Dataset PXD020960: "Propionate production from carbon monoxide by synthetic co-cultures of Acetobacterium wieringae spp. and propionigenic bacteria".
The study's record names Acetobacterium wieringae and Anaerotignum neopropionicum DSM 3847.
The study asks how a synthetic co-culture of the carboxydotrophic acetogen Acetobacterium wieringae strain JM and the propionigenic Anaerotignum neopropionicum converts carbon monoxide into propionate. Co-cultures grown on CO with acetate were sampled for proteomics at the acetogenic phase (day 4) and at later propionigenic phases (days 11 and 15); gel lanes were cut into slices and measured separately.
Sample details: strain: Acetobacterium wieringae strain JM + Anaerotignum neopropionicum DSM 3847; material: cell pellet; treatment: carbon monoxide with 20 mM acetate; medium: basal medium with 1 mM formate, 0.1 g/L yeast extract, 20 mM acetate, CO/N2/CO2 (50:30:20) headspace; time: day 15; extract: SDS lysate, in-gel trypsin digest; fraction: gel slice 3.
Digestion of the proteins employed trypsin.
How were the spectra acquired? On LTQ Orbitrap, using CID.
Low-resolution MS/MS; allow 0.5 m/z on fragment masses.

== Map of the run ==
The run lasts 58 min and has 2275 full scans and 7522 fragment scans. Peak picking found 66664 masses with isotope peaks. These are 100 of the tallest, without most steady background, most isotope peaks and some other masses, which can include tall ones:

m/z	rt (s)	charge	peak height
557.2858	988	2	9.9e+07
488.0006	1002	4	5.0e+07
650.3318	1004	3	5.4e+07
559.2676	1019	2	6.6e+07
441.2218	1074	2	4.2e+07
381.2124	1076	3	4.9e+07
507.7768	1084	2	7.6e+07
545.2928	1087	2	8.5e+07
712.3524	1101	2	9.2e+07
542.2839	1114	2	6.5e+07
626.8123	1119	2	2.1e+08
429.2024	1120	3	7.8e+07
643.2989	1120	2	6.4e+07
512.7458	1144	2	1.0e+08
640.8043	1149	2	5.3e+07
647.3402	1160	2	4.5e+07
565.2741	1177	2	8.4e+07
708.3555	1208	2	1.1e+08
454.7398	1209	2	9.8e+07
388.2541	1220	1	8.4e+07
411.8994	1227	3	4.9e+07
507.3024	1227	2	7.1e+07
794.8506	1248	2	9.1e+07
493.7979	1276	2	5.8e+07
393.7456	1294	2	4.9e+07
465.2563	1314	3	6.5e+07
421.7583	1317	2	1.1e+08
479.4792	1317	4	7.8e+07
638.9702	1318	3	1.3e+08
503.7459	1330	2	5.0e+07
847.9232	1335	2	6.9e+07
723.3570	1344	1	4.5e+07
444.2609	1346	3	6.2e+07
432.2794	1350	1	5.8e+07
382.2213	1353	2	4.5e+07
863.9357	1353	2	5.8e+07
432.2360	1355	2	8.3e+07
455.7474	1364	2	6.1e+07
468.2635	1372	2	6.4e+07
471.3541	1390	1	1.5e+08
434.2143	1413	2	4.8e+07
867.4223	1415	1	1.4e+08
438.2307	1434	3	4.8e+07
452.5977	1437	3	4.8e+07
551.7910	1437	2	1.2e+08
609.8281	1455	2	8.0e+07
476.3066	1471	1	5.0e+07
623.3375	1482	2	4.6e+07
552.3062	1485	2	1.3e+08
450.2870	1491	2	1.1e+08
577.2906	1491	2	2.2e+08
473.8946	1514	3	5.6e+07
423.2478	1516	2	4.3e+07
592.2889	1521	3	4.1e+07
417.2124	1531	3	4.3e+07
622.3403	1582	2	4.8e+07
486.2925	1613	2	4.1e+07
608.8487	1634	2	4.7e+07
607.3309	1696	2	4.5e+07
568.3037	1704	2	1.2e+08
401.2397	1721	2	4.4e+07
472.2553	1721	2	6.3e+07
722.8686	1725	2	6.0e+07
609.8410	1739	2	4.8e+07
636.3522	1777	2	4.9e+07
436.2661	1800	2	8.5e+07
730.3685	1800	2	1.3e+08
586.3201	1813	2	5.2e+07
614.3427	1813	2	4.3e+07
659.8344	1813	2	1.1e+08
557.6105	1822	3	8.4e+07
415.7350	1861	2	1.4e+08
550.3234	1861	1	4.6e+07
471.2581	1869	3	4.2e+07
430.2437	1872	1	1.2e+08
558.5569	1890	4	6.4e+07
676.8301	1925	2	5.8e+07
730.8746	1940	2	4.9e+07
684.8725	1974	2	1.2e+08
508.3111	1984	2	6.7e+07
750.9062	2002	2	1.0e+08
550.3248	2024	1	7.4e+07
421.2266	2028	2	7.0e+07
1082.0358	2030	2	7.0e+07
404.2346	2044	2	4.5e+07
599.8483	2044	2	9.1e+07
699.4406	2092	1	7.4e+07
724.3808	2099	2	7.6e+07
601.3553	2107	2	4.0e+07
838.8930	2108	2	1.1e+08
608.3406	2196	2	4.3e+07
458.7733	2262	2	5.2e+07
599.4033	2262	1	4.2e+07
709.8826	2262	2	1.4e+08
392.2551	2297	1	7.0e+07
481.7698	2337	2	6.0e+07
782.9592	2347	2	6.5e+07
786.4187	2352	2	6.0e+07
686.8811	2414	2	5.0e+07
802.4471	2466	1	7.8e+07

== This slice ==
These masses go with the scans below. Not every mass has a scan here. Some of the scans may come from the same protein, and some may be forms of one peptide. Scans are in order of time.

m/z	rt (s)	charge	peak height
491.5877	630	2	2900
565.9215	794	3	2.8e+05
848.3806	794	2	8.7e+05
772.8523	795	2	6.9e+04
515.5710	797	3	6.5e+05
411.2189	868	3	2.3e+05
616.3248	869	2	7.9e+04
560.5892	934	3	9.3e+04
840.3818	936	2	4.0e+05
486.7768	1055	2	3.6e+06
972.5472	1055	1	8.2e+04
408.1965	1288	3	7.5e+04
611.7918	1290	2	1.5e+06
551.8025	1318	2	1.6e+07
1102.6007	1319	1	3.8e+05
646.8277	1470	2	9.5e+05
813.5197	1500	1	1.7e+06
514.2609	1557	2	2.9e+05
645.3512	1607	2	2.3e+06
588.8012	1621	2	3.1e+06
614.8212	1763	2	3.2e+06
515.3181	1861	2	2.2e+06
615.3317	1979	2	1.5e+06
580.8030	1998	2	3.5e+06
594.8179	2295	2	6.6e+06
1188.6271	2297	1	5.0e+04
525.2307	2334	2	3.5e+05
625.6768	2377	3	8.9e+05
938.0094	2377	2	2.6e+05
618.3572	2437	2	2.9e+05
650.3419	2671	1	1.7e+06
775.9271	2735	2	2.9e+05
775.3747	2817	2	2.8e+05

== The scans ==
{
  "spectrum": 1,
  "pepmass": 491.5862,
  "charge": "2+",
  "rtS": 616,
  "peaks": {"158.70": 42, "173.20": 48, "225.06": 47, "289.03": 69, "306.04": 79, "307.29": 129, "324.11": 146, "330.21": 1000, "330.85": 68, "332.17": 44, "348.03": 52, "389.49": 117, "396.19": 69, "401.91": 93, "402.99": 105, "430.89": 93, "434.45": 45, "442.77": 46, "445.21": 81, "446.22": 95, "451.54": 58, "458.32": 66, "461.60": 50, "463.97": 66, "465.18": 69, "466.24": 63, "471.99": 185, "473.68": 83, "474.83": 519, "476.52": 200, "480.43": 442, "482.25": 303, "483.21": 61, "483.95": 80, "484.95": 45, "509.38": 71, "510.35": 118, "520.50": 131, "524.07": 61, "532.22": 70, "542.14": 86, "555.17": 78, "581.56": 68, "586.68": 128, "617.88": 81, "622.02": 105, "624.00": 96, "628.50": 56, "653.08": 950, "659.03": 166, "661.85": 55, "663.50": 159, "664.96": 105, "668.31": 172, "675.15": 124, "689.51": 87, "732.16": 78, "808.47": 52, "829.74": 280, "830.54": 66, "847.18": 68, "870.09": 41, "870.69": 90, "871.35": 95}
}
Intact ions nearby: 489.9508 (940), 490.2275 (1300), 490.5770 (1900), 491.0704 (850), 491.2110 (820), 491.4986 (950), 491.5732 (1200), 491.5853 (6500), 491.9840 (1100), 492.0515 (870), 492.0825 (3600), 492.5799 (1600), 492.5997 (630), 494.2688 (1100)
Annotated peaks: none
Candidates: not identified

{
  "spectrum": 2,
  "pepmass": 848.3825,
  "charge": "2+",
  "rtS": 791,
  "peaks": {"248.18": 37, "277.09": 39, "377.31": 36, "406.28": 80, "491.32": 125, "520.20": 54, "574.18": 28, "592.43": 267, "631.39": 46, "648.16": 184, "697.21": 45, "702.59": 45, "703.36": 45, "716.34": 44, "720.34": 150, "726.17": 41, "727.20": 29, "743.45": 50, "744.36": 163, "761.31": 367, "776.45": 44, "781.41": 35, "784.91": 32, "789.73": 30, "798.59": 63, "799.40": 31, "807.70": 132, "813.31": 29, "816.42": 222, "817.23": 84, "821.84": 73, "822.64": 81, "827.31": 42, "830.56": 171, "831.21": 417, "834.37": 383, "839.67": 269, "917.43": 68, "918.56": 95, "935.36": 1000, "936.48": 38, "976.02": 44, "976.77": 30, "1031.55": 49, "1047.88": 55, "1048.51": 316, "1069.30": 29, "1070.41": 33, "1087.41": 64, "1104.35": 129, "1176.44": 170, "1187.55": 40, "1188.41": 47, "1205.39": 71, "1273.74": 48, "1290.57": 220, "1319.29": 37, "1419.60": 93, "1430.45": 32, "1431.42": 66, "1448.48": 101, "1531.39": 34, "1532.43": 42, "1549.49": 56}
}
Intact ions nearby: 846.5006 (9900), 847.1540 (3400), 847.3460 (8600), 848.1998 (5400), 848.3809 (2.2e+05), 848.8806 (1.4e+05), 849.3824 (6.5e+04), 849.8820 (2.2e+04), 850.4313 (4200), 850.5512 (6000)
Annotated peaks: 248.18 = y2 +TK | 491.32 = y4 +NE | 592.43 = y5 +T | 720.34 = y6 +Q | 834.37 = y7 +N | 935.36 = y8 +T | 1048.51 = y9 +I | 1176.44 = y10 +Q | 1290.57 = y11 +N | 1419.60 = y12 +E | 277.09 = b2 +M(ox)E | 520.20 = b4 +EN | 648.16 = b5 +Q | 761.31 = b6 +I | 1104.35 = b9 +TNQ | 1205.39 = b10 +T | 1448.48 = b12 +NE | 1549.49 = b13 +T | 574.18 = y5-H2O | 816.42 = y7-H2O | 917.43 = y8-H2O | 744.36 = b6-NH3 | 1087.41 = b9-NH3 | 1187.55 = b10-H2O | 1188.41 = b10-NH3 | 1430.45 = b12-H2O | 1431.42 = b12-NH3 | 817.23 = y7-H2O 13C | 936.48 = y8 13C
Candidates: {"M(ox)EENQITNQTNETK": "99%"}

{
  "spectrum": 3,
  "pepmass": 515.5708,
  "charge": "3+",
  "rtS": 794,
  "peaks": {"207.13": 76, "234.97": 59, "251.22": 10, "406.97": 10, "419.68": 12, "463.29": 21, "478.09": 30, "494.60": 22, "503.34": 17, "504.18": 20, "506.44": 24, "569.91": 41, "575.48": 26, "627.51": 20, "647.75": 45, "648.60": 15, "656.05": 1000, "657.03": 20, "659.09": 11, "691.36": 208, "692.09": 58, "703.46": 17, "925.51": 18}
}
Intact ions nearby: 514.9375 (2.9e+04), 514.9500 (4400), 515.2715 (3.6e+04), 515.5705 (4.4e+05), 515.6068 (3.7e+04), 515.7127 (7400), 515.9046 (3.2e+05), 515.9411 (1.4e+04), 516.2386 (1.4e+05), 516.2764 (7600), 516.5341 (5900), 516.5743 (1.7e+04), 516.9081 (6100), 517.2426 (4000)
Annotated peaks: 463.29 = y8++ | 627.51 = y11++ +DNV | 656.05 = y12++ +G | 234.97 = b2 +YA | 207.13 = a2
Candidates: {"YAGDNVSYGDNNKK": "99%"}

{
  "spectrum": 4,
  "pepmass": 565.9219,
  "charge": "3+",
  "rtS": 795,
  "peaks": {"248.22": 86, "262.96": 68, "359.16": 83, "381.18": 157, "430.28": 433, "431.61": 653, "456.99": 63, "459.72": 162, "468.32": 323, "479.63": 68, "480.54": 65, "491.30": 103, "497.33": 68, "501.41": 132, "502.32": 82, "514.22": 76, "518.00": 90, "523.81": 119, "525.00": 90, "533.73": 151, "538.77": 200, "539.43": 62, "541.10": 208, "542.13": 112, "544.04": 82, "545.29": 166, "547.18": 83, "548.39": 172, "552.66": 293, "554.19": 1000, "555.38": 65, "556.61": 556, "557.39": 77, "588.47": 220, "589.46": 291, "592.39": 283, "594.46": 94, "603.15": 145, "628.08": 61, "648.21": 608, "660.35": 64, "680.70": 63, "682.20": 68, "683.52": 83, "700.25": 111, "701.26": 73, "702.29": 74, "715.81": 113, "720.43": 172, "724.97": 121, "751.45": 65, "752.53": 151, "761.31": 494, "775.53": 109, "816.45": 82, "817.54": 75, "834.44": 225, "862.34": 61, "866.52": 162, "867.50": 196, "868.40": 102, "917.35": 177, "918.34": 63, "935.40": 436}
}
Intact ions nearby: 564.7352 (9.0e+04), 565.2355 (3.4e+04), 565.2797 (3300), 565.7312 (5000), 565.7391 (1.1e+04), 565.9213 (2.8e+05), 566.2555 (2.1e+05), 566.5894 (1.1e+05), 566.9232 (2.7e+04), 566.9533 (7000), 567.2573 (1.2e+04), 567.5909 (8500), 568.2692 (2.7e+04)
The same neutral mass as scan 2, at another charge and at about the same time. The peaks in common include scan 2's b5, b6, y2, y4, y5, y6, y7 and y8.
Annotated peaks: 248.22 = y2 +TK | 491.30 = y4 +NE | 592.39 = y5 +T | 720.43 = y6 +Q | 834.44 = y7 +N | 935.40 = y8 +T | 468.32 = y8++ | 648.21 = b5 | 761.31 = b6 +I | 862.34 = b7 +T | 431.61 = b7++ | 552.66 = b9++ +NQ | 660.35 = b11++ +TN | 724.97 = b12++ +E | 775.53 = b13++ +T | 359.16 = y3-H2O | 594.46 = b10-H2O++ | 715.81 = b12-H2O++
Candidates: {"M(ox)EENQITNQTNETK": "99%"}

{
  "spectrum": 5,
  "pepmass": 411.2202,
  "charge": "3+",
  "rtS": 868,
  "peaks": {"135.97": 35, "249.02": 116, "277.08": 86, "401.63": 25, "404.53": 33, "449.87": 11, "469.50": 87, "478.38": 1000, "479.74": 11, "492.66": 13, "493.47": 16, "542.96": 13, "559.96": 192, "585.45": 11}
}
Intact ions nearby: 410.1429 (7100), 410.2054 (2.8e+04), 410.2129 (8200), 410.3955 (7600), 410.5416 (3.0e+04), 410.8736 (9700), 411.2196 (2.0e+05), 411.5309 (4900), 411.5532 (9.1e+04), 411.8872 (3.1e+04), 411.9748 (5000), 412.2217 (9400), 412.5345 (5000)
Annotated peaks: 478.38 = y9++ | 559.96 = y10++ +Y | 277.08 = b2 +LY | 469.50 = y9-H2O++ | 249.02 = a2 | 135.97 = Imm-Y
Candidates: {"LYGGTNQHLTK": "99%"}

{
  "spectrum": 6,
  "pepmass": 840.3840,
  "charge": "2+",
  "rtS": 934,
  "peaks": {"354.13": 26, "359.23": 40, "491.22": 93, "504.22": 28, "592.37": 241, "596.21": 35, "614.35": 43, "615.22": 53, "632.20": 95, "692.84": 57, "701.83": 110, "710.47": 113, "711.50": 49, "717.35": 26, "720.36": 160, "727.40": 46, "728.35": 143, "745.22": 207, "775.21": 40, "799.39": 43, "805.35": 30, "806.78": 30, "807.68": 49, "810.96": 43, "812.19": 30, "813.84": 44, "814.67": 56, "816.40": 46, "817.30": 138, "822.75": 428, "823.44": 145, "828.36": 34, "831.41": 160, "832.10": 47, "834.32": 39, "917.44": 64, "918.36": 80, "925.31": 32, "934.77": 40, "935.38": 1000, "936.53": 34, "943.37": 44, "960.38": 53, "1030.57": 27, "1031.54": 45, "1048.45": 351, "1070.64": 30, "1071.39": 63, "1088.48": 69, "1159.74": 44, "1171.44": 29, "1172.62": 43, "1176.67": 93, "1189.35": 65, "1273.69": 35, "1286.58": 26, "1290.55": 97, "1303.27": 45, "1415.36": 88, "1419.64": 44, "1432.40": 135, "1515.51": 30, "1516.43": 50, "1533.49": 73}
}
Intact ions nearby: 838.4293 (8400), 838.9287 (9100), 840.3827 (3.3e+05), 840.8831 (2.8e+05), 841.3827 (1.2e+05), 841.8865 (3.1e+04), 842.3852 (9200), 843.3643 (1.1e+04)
Against scan 4, the neutral mass is about 15.99 Da lighter. Recurring here: scan 4's y4, y5, y6, y7 and y8. Shifted by that mass: that scan's b5 to 632.20, b6 to 745.22.
Annotated peaks: 491.22 = y4 | 592.37 = y5 +T | 720.36 = y6 +Q | 834.32 = y7 +N | 935.38 = y8 +T | 1048.45 = y9 +I | 1176.67 = y10 +Q | 1290.55 = y11 +N | 1419.64 = y12 +E | 710.47 = y12++ | 504.22 = b4 | 632.20 = b5 +Q | 745.22 = b6 +I | 960.38 = b8 +TN | 1088.48 = b9 +Q | 1189.35 = b10 +T | 1432.40 = b12 +NE | 1533.49 = b13 +T | 359.23 = y3-H2O | 816.40 = y7-H2O | 817.30 = y7-NH3 | 917.44 = y8-H2O | 918.36 = y8-NH3 | 1030.57 = y9-H2O | 1031.54 = y9-NH3 | 1273.69 = y11-NH3 | 614.35 = b5-H2O | 615.22 = b5-NH3 | 727.40 = b6-H2O | 728.35 = b6-NH3 | 828.36 = b7-H2O | 943.37 = b8-NH3 | 1071.39 = b9-NH3 | 1171.44 = b10-H2O | 1286.58 = b11-NH3 | 1415.36 = b12-NH3 | 1515.51 = b13-H2O | 1516.43 = b13-NH3 | 717.35 = a6 | 831.41 = precursor-H2O++ | 936.53 = y8 13C
Candidates: {"MEENQITNQTNETK": "99%"}

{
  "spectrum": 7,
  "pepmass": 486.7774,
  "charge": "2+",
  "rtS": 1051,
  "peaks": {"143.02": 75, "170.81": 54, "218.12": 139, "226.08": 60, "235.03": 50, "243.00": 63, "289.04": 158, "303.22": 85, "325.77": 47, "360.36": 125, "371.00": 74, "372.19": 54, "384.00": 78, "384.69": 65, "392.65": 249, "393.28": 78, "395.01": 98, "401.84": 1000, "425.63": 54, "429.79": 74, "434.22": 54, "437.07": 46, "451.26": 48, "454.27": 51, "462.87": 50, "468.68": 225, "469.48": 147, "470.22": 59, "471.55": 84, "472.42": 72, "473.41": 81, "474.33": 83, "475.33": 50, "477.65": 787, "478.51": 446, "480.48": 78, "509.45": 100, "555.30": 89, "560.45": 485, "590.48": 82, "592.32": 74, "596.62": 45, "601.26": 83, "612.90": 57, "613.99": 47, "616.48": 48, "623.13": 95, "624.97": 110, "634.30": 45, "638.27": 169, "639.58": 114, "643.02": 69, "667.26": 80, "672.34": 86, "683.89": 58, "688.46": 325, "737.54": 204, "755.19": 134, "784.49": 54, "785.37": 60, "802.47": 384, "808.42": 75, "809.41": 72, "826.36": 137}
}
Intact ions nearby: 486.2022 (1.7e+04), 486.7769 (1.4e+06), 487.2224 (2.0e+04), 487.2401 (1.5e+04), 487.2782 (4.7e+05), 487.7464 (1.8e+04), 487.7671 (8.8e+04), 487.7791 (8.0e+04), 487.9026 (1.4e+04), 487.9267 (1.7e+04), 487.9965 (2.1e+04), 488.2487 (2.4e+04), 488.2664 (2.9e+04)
Annotated peaks: 218.12 = y2 +AK | 289.04 = y3 +A | 360.36 = y4 +A | 473.41 = y5 +I | 560.45 = y6 +S | 688.46 = y7 +Q | 802.47 = y8 +N | 401.84 = y8++ | 826.36 = b9 | 784.49 = y8-H2O | 785.37 = y8-NH3 | 395.01 = b4-H2O | 667.26 = b7-NH3 | 737.54 = b8-H2O | 808.42 = b9-H2O | 143.02 = a2 | 477.65 = precursor-H2O++
Candidates: {"GLNQSIAAAK": "99%"}

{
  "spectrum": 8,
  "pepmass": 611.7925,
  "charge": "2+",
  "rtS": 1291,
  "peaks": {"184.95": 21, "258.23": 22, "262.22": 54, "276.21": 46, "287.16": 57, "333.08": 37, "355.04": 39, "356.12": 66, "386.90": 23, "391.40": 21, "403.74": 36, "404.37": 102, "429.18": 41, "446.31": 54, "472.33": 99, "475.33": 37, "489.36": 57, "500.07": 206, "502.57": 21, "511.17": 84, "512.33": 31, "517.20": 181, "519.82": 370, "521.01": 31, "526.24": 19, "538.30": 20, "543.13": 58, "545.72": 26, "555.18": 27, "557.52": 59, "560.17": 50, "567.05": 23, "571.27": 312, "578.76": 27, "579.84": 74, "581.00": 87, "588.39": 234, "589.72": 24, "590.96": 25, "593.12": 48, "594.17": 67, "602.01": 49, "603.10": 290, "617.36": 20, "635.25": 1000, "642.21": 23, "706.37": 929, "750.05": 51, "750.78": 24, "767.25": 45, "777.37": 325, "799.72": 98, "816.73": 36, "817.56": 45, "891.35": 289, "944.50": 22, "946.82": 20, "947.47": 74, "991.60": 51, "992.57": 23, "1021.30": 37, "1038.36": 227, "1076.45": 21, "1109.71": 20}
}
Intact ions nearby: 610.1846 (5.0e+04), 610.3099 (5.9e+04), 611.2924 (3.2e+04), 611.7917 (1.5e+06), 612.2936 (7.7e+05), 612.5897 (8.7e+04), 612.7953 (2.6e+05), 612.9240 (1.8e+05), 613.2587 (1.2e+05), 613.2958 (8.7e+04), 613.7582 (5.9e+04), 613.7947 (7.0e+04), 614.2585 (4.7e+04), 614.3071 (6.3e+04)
Annotated peaks: 276.21 = y2 +EK | 538.30 = y4 +M(ox)D | 635.25 = y5 +P | 706.37 = y6 +A | 777.37 = y7 +A | 891.35 = y8 +N | 1038.36 = y9 +F | 519.82 = y9++ | 517.20 = b5 | 588.39 = b6 +A | 947.47 = b9 +PM(ox)D | 1076.45 = b10 +E | 258.23 = y2-H2O | 617.36 = y5-H2O | 429.18 = b4-NH3 | 571.27 = b6-NH3 | 603.10 = precursor-H2O++
Candidates: {"IAFNAAPM(ox)DEK": "99%"}

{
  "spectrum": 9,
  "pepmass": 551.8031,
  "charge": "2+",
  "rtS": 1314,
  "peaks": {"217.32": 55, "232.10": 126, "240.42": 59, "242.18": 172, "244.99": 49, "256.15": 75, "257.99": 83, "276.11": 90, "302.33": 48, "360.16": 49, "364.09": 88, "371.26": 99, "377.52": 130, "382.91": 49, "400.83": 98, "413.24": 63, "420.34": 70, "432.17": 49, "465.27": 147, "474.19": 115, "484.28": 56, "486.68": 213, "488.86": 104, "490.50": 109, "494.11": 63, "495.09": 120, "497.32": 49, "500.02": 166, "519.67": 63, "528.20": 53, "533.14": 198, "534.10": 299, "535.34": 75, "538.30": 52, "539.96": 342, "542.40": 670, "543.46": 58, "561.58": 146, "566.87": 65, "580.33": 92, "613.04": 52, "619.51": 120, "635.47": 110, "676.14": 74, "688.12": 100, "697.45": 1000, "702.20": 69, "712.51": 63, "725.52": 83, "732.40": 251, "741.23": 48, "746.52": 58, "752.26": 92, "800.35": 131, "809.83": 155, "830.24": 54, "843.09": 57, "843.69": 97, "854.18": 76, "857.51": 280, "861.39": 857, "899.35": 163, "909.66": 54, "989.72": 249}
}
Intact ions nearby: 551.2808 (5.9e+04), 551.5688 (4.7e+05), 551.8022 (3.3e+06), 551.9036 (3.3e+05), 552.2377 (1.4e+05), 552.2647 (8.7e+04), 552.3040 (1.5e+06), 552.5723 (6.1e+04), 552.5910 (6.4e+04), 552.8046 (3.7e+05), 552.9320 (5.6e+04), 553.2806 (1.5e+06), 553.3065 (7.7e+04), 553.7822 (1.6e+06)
Annotated peaks: 276.11 = y2 +EK | 490.50 = y4 +TI | 619.51 = y5 +E | 732.40 = y6 +I | 861.39 = y7 +E | 989.72 = y8 +Q | 242.18 = b2 +IQ | 371.26 = b3 +E | 484.28 = b4 +I | 697.45 = b6-NH3 | 542.40 = precursor-H2O++
Candidates: {"IQEIETIEK": "98%"}

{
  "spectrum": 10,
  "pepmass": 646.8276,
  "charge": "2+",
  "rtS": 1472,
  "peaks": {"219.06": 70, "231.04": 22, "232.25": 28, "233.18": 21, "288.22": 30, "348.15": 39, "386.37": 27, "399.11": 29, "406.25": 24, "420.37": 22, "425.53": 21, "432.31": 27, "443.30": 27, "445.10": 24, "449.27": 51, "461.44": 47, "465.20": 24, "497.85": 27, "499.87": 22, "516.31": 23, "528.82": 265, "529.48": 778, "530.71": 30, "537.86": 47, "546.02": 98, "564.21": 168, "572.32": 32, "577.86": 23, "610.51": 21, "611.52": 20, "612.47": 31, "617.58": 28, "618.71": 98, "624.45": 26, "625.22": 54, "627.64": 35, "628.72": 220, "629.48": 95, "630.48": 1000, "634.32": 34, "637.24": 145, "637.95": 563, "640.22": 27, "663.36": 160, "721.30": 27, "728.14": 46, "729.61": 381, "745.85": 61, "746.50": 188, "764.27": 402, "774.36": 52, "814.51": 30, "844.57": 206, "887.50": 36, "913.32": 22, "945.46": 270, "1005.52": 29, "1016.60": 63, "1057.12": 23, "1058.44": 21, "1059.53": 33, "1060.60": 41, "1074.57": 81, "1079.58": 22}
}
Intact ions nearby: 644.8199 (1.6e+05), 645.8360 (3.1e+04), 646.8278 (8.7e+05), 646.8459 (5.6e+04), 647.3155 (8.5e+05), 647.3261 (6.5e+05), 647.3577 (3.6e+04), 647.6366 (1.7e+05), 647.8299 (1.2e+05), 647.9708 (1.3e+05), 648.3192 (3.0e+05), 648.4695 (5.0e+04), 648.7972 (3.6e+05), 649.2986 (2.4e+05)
Annotated peaks: 288.22 = y2 +IR | 432.31 = y4 +GS | 529.48 = y5 +P | 630.48 = y6 +T | 729.61 = y7 +V | 844.57 = y8 +D | 945.46 = y9 +T | 1074.57 = y10 +E | 219.06 = b2 +FA | 348.15 = b3 +E | 449.27 = b4 +T | 564.21 = b5 +D | 663.36 = b6 +V | 764.27 = b7 +T | 1005.52 = b10 +PGS | 612.47 = y6-H2O | 528.82 = y10-H2O++ | 546.02 = b5-H2O | 746.50 = b7-H2O | 637.95 = precursor-H2O++
Candidates: {"FAETDVTPGSIR": "99%"}

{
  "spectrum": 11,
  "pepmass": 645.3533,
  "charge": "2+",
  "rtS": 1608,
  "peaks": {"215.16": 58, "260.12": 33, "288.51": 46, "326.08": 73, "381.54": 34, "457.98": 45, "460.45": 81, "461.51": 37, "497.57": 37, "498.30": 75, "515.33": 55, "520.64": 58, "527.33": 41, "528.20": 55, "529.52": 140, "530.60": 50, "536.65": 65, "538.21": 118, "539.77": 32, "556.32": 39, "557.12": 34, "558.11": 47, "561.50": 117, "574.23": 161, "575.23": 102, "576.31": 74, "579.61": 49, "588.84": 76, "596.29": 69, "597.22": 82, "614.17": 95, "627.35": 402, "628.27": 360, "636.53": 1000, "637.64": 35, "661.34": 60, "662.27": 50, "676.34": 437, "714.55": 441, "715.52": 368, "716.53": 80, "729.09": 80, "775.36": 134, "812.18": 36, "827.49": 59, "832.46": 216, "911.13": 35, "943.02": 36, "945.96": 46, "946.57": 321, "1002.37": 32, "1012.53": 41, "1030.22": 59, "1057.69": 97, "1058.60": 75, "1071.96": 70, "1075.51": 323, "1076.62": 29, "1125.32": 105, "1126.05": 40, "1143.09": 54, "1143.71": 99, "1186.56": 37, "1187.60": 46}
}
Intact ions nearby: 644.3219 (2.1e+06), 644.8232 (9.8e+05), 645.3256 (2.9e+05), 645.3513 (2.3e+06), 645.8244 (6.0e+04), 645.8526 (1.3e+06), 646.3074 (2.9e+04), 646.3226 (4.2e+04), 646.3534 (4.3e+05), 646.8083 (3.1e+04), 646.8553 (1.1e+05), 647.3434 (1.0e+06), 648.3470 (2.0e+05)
Annotated peaks: 260.12 = y2 +IK | 460.45 = y4 +SL | 561.50 = y5 +T | 676.34 = y6 +D | 775.36 = y7 +V | 832.46 = y8 +G | 946.57 = y9 +N | 1075.51 = y10 +E | 538.21 = y10++ | 588.84 = y11++ +T | 215.16 = b2 +LT | 515.33 = b5 +ENG | 614.17 = b6 +V | 729.09 = b7 +D | 1143.71 = b11 | 529.52 = y10-H2O++ | 326.08 = b3-H2O | 498.30 = b5-NH3 | 596.29 = b6-H2O | 597.22 = b6-NH3 | 1012.53 = b10-H2O | 636.53 = precursor-H2O++ | 1076.62 = y10 13C
Candidates: {"LTENGVDTSLIK": "99%"}

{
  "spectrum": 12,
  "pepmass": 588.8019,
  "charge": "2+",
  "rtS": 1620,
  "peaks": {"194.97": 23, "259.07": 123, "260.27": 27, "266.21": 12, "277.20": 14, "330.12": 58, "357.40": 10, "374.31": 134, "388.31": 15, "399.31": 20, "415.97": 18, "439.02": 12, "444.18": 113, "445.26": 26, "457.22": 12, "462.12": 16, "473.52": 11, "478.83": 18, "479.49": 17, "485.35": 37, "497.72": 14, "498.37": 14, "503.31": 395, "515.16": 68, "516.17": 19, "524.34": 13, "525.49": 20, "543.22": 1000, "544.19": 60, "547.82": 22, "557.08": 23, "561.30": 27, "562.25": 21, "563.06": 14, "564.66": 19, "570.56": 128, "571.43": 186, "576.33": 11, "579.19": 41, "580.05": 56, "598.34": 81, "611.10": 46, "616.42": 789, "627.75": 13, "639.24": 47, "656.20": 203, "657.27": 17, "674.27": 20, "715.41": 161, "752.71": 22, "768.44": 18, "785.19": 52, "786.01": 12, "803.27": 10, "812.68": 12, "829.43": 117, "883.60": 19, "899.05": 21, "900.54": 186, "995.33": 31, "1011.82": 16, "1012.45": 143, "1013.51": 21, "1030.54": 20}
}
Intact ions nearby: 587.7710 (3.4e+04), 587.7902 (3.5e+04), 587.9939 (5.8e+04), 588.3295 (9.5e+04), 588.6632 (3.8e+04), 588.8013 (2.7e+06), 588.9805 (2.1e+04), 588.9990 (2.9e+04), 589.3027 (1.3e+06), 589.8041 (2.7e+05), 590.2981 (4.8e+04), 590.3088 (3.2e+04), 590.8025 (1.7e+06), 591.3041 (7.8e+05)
Annotated peaks: 374.31 = y3 +NIK | 503.31 = y4 +E | 616.42 = y5 +L | 715.41 = y6 +V | 829.43 = y7 +N | 900.54 = y8 +A | 561.30 = b5 | 485.35 = y4-H2O | 598.34 = y5-H2O | 259.07 = b2-H2O | 330.12 = b3-H2O | 444.18 = b4-H2O | 543.22 = b5-H2O | 656.20 = b6-H2O | 1012.45 = b9-H2O | 580.05 = precursor-H2O++
Candidates: {"EM(ox)ANVLENIK": "99%"}

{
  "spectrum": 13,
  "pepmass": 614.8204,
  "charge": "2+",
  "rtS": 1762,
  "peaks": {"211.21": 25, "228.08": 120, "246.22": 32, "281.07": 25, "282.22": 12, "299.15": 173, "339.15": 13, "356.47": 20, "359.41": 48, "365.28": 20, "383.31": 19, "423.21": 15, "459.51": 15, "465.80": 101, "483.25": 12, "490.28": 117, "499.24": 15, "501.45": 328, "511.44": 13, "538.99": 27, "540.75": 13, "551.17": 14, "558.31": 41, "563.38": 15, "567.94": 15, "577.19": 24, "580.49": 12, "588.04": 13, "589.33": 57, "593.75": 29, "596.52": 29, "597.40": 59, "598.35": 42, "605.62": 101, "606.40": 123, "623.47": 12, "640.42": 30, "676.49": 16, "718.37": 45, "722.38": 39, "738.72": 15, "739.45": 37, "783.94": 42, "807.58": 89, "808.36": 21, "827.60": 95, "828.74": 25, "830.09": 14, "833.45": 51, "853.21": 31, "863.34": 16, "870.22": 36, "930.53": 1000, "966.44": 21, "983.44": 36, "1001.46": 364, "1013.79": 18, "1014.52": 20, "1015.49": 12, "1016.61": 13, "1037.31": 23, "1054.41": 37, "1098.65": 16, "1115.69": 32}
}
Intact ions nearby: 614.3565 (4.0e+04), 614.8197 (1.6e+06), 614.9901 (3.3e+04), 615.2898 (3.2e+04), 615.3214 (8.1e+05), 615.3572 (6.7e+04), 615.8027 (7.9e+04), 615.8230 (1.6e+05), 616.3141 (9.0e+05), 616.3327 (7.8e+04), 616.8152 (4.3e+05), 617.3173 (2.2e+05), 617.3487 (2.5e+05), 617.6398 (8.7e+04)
Annotated peaks: 246.22 = y2 +AR | 490.28 = y4 +ML | 589.33 = y5 +V | 718.37 = y6 +E | 833.45 = y7 +D | 930.53 = y8 +P | 465.80 = y8++ | 1001.46 = y9 +A | 501.45 = y9++ | 558.31 = y10++ +N | 228.08 = b2 +IN | 299.15 = b3 +A | 640.42 = b6 +PDE | 739.45 = b7 +V | 1054.41 = b10 +MLA | 211.21 = b2-NH3 | 281.07 = b3-H2O | 722.38 = b7-NH3 | 966.44 = b9-NH3 | 605.62 = precursor-H2O++
Candidates: {"INAPDEVMLAR": "99%"}

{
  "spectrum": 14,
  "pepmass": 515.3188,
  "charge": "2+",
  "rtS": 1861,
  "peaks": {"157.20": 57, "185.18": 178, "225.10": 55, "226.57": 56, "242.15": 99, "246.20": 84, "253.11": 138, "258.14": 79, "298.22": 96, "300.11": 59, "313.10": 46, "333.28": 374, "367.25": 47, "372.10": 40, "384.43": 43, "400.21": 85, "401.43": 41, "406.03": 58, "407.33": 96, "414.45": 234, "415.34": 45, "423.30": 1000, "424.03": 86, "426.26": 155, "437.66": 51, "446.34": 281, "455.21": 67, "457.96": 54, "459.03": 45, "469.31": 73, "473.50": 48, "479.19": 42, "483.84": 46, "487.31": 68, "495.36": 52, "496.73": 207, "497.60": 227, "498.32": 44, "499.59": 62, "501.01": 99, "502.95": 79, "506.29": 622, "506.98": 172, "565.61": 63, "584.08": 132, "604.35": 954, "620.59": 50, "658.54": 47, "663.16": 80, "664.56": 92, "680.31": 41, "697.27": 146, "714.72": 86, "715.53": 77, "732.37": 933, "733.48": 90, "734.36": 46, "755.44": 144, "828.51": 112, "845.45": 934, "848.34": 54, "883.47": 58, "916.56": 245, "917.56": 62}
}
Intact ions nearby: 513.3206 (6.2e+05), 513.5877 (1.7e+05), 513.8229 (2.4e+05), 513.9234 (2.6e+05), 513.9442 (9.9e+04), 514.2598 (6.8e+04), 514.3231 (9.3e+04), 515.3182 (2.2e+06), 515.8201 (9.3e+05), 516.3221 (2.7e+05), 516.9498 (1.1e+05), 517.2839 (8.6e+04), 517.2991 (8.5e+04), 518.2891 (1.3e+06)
Annotated peaks: 246.20 = y2 +VK | 333.28 = y3 +S | 446.34 = y4 +L | 604.35 = y6 +SA | 732.37 = y7 +Q | 845.45 = y8 +L | 423.30 = y8++ | 916.56 = y9 +A | 185.18 = b2 +LA | 298.22 = b3 +L | 426.26 = b4 +Q | 697.27 = b7 +SAL | 883.47 = b9 +SV | 828.51 = y8-NH3 | 495.36 = b5-H2O | 680.31 = b7-NH3 | 157.20 = a2 | 506.29 = precursor-H2O++ | 733.48 = y7 13C | 917.56 = y9 13C
Candidates: {"LALQSALSVK": "99%"}

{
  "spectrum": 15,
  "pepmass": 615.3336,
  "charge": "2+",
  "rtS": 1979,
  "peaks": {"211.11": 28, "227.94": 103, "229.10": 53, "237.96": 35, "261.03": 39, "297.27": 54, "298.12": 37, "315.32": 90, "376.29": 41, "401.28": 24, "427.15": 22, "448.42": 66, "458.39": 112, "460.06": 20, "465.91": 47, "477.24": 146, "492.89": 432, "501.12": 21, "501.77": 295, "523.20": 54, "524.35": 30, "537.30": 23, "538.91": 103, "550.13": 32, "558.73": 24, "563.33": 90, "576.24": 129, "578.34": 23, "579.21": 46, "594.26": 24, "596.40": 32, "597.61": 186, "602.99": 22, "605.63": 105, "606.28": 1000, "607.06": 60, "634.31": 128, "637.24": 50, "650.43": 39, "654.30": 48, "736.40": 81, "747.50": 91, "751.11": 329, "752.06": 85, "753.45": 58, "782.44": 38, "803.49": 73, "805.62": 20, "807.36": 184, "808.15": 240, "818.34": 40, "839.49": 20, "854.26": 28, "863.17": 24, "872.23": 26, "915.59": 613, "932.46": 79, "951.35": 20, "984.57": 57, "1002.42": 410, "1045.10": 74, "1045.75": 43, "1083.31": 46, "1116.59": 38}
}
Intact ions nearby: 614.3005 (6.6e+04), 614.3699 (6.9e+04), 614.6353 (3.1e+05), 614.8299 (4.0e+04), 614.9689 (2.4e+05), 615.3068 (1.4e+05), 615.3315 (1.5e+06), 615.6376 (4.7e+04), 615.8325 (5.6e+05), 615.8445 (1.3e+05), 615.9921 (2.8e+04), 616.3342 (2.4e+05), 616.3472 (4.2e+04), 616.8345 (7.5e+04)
Annotated peaks: 261.03 = y2 +NK | 376.29 = y3 +D | 477.24 = y4 +T | 576.24 = y5 +V | 803.49 = y7 +NI | 932.46 = y8 +E | 427.15 = b4 | 654.30 = b6 +NI | 753.45 = b7 +V | 637.24 = b6-NH3 | 736.40 = b7-NH3 | 606.28 = precursor-H2O++
Candidates: {"ALLENIVTDNK": "90%"}

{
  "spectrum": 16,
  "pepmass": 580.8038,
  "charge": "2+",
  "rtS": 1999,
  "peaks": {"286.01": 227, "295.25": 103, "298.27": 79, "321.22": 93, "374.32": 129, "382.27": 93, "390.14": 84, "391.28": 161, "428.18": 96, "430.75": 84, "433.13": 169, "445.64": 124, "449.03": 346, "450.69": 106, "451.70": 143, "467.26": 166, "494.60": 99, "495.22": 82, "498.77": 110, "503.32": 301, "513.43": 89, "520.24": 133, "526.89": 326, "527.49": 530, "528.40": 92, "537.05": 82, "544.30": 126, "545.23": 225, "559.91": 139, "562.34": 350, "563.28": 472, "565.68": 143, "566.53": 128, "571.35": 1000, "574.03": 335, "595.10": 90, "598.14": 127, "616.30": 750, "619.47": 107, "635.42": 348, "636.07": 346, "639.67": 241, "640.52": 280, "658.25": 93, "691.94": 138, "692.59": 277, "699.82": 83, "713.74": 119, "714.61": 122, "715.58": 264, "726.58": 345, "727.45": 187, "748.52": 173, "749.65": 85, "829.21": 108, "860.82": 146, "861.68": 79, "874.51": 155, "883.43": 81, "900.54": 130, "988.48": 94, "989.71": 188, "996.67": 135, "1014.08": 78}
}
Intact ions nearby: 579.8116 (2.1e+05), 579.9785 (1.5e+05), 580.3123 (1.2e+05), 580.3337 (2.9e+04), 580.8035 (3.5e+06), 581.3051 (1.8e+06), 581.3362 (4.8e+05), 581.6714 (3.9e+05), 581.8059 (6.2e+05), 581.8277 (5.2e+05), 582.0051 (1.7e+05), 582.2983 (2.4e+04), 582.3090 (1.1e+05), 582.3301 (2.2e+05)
Relative to scan 12, the neutral mass is about 16.00 Da lighter. The peaks in common include that scan's y3, y4, y5, y6 and y8. Moved by the same mass: that scan's b5 to 545.23.
Annotated peaks: 374.32 = y3 +NIK | 503.32 = y4 +E | 616.30 = y5 +L | 715.58 = y6 +V | 900.54 = y8 +AN | 545.23 = b5 | 658.25 = b6 +L | 428.18 = b4-H2O | 883.43 = b8-H2O or y8-NH3 | 571.35 = precursor-H2O++
Candidates: {"EMANVLENIK": "99%"}

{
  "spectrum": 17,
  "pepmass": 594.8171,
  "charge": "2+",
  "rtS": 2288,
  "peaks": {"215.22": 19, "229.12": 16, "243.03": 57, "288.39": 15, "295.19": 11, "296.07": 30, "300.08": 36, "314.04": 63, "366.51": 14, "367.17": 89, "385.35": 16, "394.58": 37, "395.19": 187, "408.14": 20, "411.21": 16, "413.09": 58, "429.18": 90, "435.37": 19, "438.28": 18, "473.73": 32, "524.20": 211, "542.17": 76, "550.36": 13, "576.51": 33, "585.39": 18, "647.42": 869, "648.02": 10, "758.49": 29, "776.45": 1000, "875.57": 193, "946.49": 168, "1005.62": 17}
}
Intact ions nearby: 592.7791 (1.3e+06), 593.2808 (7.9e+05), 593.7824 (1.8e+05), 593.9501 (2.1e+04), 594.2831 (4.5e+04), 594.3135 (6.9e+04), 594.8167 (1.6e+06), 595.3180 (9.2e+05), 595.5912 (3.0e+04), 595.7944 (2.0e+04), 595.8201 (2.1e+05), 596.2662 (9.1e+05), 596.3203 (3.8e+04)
Annotated peaks: 550.36 = y4 | 647.42 = y5 +P | 776.45 = y6 +E | 875.57 = y7 +V | 946.49 = y8 +A | 473.73 = y8++ | 243.03 = b2 +EL | 314.04 = b3 +A | 413.09 = b4 +V | 542.17 = b5 +E | 758.49 = y6-H2O | 429.18 = y7-H2O++ | 296.07 = b3-H2O | 395.19 = b4-H2O | 524.20 = b5-H2O
Candidates: {"ELAVEPDFLR": "99%"}

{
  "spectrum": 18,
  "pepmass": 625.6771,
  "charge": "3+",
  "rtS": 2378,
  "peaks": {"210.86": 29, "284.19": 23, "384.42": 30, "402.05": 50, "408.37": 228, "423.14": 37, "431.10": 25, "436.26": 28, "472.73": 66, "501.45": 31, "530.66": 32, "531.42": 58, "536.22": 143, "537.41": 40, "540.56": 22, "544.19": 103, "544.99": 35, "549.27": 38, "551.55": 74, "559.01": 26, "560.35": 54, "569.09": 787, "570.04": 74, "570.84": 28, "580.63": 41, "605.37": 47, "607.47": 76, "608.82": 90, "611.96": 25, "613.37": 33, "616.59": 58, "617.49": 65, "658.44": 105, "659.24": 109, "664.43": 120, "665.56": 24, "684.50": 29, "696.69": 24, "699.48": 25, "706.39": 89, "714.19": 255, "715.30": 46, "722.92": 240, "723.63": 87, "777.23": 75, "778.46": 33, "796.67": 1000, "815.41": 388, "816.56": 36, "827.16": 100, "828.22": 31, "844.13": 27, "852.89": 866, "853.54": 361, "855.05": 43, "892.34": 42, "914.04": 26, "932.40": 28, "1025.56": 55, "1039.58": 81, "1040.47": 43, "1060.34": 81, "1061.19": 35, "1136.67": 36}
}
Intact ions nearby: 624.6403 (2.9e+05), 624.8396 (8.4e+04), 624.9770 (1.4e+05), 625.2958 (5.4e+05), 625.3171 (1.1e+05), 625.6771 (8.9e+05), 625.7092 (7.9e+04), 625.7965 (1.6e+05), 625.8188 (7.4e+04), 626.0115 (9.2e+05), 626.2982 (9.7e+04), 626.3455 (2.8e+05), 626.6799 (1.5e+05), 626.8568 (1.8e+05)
Annotated peaks: 605.37 = y5 | 815.41 = y7 +PI | 408.37 = y7++ | 608.82 = y11++ | 658.44 = y12++ +V | 722.92 = y13++ +E | 796.67 = y14++ +F | 852.89 = y15++ +L | 569.09 = y15+++ | 284.19 = b3 +GIL | 431.10 = b4 +F | 560.35 = b5 +E | 659.24 = b6 +V | 932.40 = b9 +DGT | 1060.34 = b10 +K | 530.66 = b10++ | 714.19 = y13-H2O++ or y13-NH3++ | 816.56 = y7 13C | 1061.19 = b10 13C
Candidates: {"GILFEVDGTKPIDEITK": "99%"}

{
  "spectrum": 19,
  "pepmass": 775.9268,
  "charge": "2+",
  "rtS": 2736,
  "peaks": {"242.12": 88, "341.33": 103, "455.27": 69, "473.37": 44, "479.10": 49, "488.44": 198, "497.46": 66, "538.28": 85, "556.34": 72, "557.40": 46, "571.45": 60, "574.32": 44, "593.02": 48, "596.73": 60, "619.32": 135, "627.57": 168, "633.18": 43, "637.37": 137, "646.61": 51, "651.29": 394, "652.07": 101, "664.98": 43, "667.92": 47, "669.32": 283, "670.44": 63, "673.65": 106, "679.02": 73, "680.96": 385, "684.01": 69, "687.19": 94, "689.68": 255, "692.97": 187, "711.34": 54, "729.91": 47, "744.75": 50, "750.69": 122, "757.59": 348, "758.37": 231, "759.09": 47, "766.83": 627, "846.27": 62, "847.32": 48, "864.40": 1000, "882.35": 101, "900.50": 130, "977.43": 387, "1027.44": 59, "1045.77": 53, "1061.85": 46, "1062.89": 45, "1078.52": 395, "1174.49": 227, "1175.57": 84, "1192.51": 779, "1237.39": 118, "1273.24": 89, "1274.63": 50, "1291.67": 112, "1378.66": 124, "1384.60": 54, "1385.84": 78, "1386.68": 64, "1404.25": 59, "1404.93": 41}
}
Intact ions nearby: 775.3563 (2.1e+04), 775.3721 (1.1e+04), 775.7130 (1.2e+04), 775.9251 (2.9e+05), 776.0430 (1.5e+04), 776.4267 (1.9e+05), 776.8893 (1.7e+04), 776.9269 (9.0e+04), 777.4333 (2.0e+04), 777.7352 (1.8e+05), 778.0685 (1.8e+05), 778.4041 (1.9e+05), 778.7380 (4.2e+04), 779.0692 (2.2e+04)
Annotated peaks: 488.44 = y4 | 651.29 = y5 +Y | 864.40 = y7 +NV | 977.43 = y8 +I | 1078.52 = y9 +T | 1192.51 = y10 +N | 596.73 = y10++ | 1378.66 = y12 +SV | 689.68 = y12++ | 473.37 = b5 | 574.32 = b6 +T | 687.19 = b7 +I | 900.50 = b9 +NV | 633.18 = y5-H2O | 846.27 = y7-H2O | 1174.49 = y10-H2O | 637.37 = y11-H2O++ | 680.96 = y12-H2O++ | 455.27 = b5-H2O | 556.34 = b6-H2O | 669.32 = b7-H2O | 882.35 = b9-H2O | 242.12 = b3-H2O or y2-H2O | 1291.67 = y11 or b12 | 766.83 = precursor-H2O++ | 670.44 = b7-H2O 13C | 1175.57 = y10-H2O 13C
Candidates: {"TASVNTINVYDLLK": "99%"}

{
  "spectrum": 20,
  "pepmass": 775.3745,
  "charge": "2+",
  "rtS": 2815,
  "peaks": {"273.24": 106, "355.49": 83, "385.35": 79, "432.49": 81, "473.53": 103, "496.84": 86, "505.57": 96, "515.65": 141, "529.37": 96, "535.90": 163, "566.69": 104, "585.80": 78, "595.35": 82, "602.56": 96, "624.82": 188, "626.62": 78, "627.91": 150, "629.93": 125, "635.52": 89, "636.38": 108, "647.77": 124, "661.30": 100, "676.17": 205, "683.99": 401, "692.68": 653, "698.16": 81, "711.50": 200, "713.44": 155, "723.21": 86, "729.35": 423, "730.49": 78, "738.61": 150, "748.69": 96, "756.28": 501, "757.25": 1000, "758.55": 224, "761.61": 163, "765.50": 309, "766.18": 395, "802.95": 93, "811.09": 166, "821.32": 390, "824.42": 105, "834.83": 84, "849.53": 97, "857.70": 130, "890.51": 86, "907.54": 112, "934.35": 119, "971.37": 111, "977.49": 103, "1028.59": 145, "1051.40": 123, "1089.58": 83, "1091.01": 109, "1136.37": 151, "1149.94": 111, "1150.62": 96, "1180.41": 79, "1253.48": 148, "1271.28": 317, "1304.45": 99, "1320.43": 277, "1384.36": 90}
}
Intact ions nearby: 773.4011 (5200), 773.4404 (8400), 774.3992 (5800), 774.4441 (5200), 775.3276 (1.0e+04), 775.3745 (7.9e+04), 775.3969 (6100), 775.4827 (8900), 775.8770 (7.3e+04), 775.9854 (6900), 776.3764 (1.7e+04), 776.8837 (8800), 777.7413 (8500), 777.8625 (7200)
Annotated peaks: 692.68 = y6 | 821.32 = y7 +E | 934.35 = y8 +I | 1150.62 = y10 +DT | 729.35 = b7 | 971.37 = b9 +EL | 1271.28 = b12 +NDA | 1253.48 = b12-H2O | 273.24 = a3 | 766.18 = precursor-H2O++ | 730.49 = b7 13C
Candidates: {"GDQVDTIELNDAIF": "99%"}

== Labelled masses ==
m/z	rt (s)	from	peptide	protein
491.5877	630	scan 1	unlabelled	-
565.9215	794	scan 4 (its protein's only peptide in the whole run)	M(ox)EENQITNQTNETK	secE (rests on one peptide)
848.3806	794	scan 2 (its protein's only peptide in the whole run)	M(ox)EENQITNQTNETK	secE (rests on one peptide)
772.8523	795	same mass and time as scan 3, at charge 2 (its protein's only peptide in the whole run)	YAGDNVSYGDNNKK	rdgB (rests on one peptide)
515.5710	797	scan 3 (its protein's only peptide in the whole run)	YAGDNVSYGDNNKK	rdgB (rests on one peptide)
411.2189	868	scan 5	LYGGTNQHLTK	Ribokinase (A0A136WF20)
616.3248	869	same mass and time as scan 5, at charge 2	LYGGTNQHLTK	Ribokinase (A0A136WF20)
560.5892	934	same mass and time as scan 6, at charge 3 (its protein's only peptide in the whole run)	MEENQITNQTNETK	secE (rests on one peptide)
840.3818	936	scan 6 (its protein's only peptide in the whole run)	MEENQITNQTNETK	secE (rests on one peptide)
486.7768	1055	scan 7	GLNQSIAAAK	Ribokinase (A0A136WF20)
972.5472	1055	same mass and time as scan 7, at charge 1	GLNQSIAAAK	Ribokinase (A0A136WF20)
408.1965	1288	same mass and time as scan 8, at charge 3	IAFNAAPM(ox)DEK	Ribokinase (A0A136WF20)
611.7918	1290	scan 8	IAFNAAPM(ox)DEK	Ribokinase (A0A136WF20)
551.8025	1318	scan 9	IQEIETIEK	Magnesium transport protein CorA (A0A1F2PGE8)
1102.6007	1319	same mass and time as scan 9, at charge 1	IQEIETIEK	Magnesium transport protein CorA (A0A1F2PGE8)
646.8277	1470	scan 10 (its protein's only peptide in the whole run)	FAETDVTPGSIR	hisC (rests on one peptide)
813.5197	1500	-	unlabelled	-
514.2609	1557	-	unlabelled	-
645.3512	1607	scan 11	LTENGVDTSLIK	Ribokinase (A0A136WF20)
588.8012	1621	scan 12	EM(ox)ANVLENIK	rplD
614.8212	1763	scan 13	INAPDEVMLAR	adk
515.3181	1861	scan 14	LALQSALSVK	rplD
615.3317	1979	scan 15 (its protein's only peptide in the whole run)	ALLENIVTDNK	purH (rests on one peptide)
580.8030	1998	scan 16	EMANVLENIK	rplD
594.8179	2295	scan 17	ELAVEPDFLR	Magnesium transport protein CorA (A0A1F2PGE8)
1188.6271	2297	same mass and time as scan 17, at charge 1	ELAVEPDFLR	Magnesium transport protein CorA (A0A1F2PGE8)
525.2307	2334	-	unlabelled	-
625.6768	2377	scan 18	GILFEVDGTKPIDEITK	adk
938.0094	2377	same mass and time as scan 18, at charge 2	GILFEVDGTKPIDEITK	adk
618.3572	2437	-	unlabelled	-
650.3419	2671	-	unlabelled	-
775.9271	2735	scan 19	TASVNTINVYDLLK	rplD
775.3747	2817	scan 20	GDQVDTIELNDAIF	rplD

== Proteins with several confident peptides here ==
- Scans 5, 7, 8 and 11: 4 peptides of Ribokinase (rbsK_2, A0A136WF20, Anaerotignum neopropionicum). These scans cover residues 40-49, 71-82, 105-115 and 154-164 of its 307 residues.
- Scans 9 and 17: 2 peptides of Magnesium transport protein CorA (corA_2, A0A1F2PGE8, Acetobacterium wieringae). These scans cover residues 12-20 and 40-49 of its 309 residues.
- Scans 12, 14, 16, 19 and 20: 4 peptides of Large ribosomal subunit protein uL4 (rplD, A0A136WCP7, Anaerotignum neopropionicum). These scans cover residues 11-24, 108-117, 138-147 and 174-187 of its 206 residues.
- Scans 13 and 18: 2 peptides of Adenylate kinase (adk, A0A136WCS2, Anaerotignum neopropionicum). These scans cover residues 108-118 and 185-201 of its 209 residues.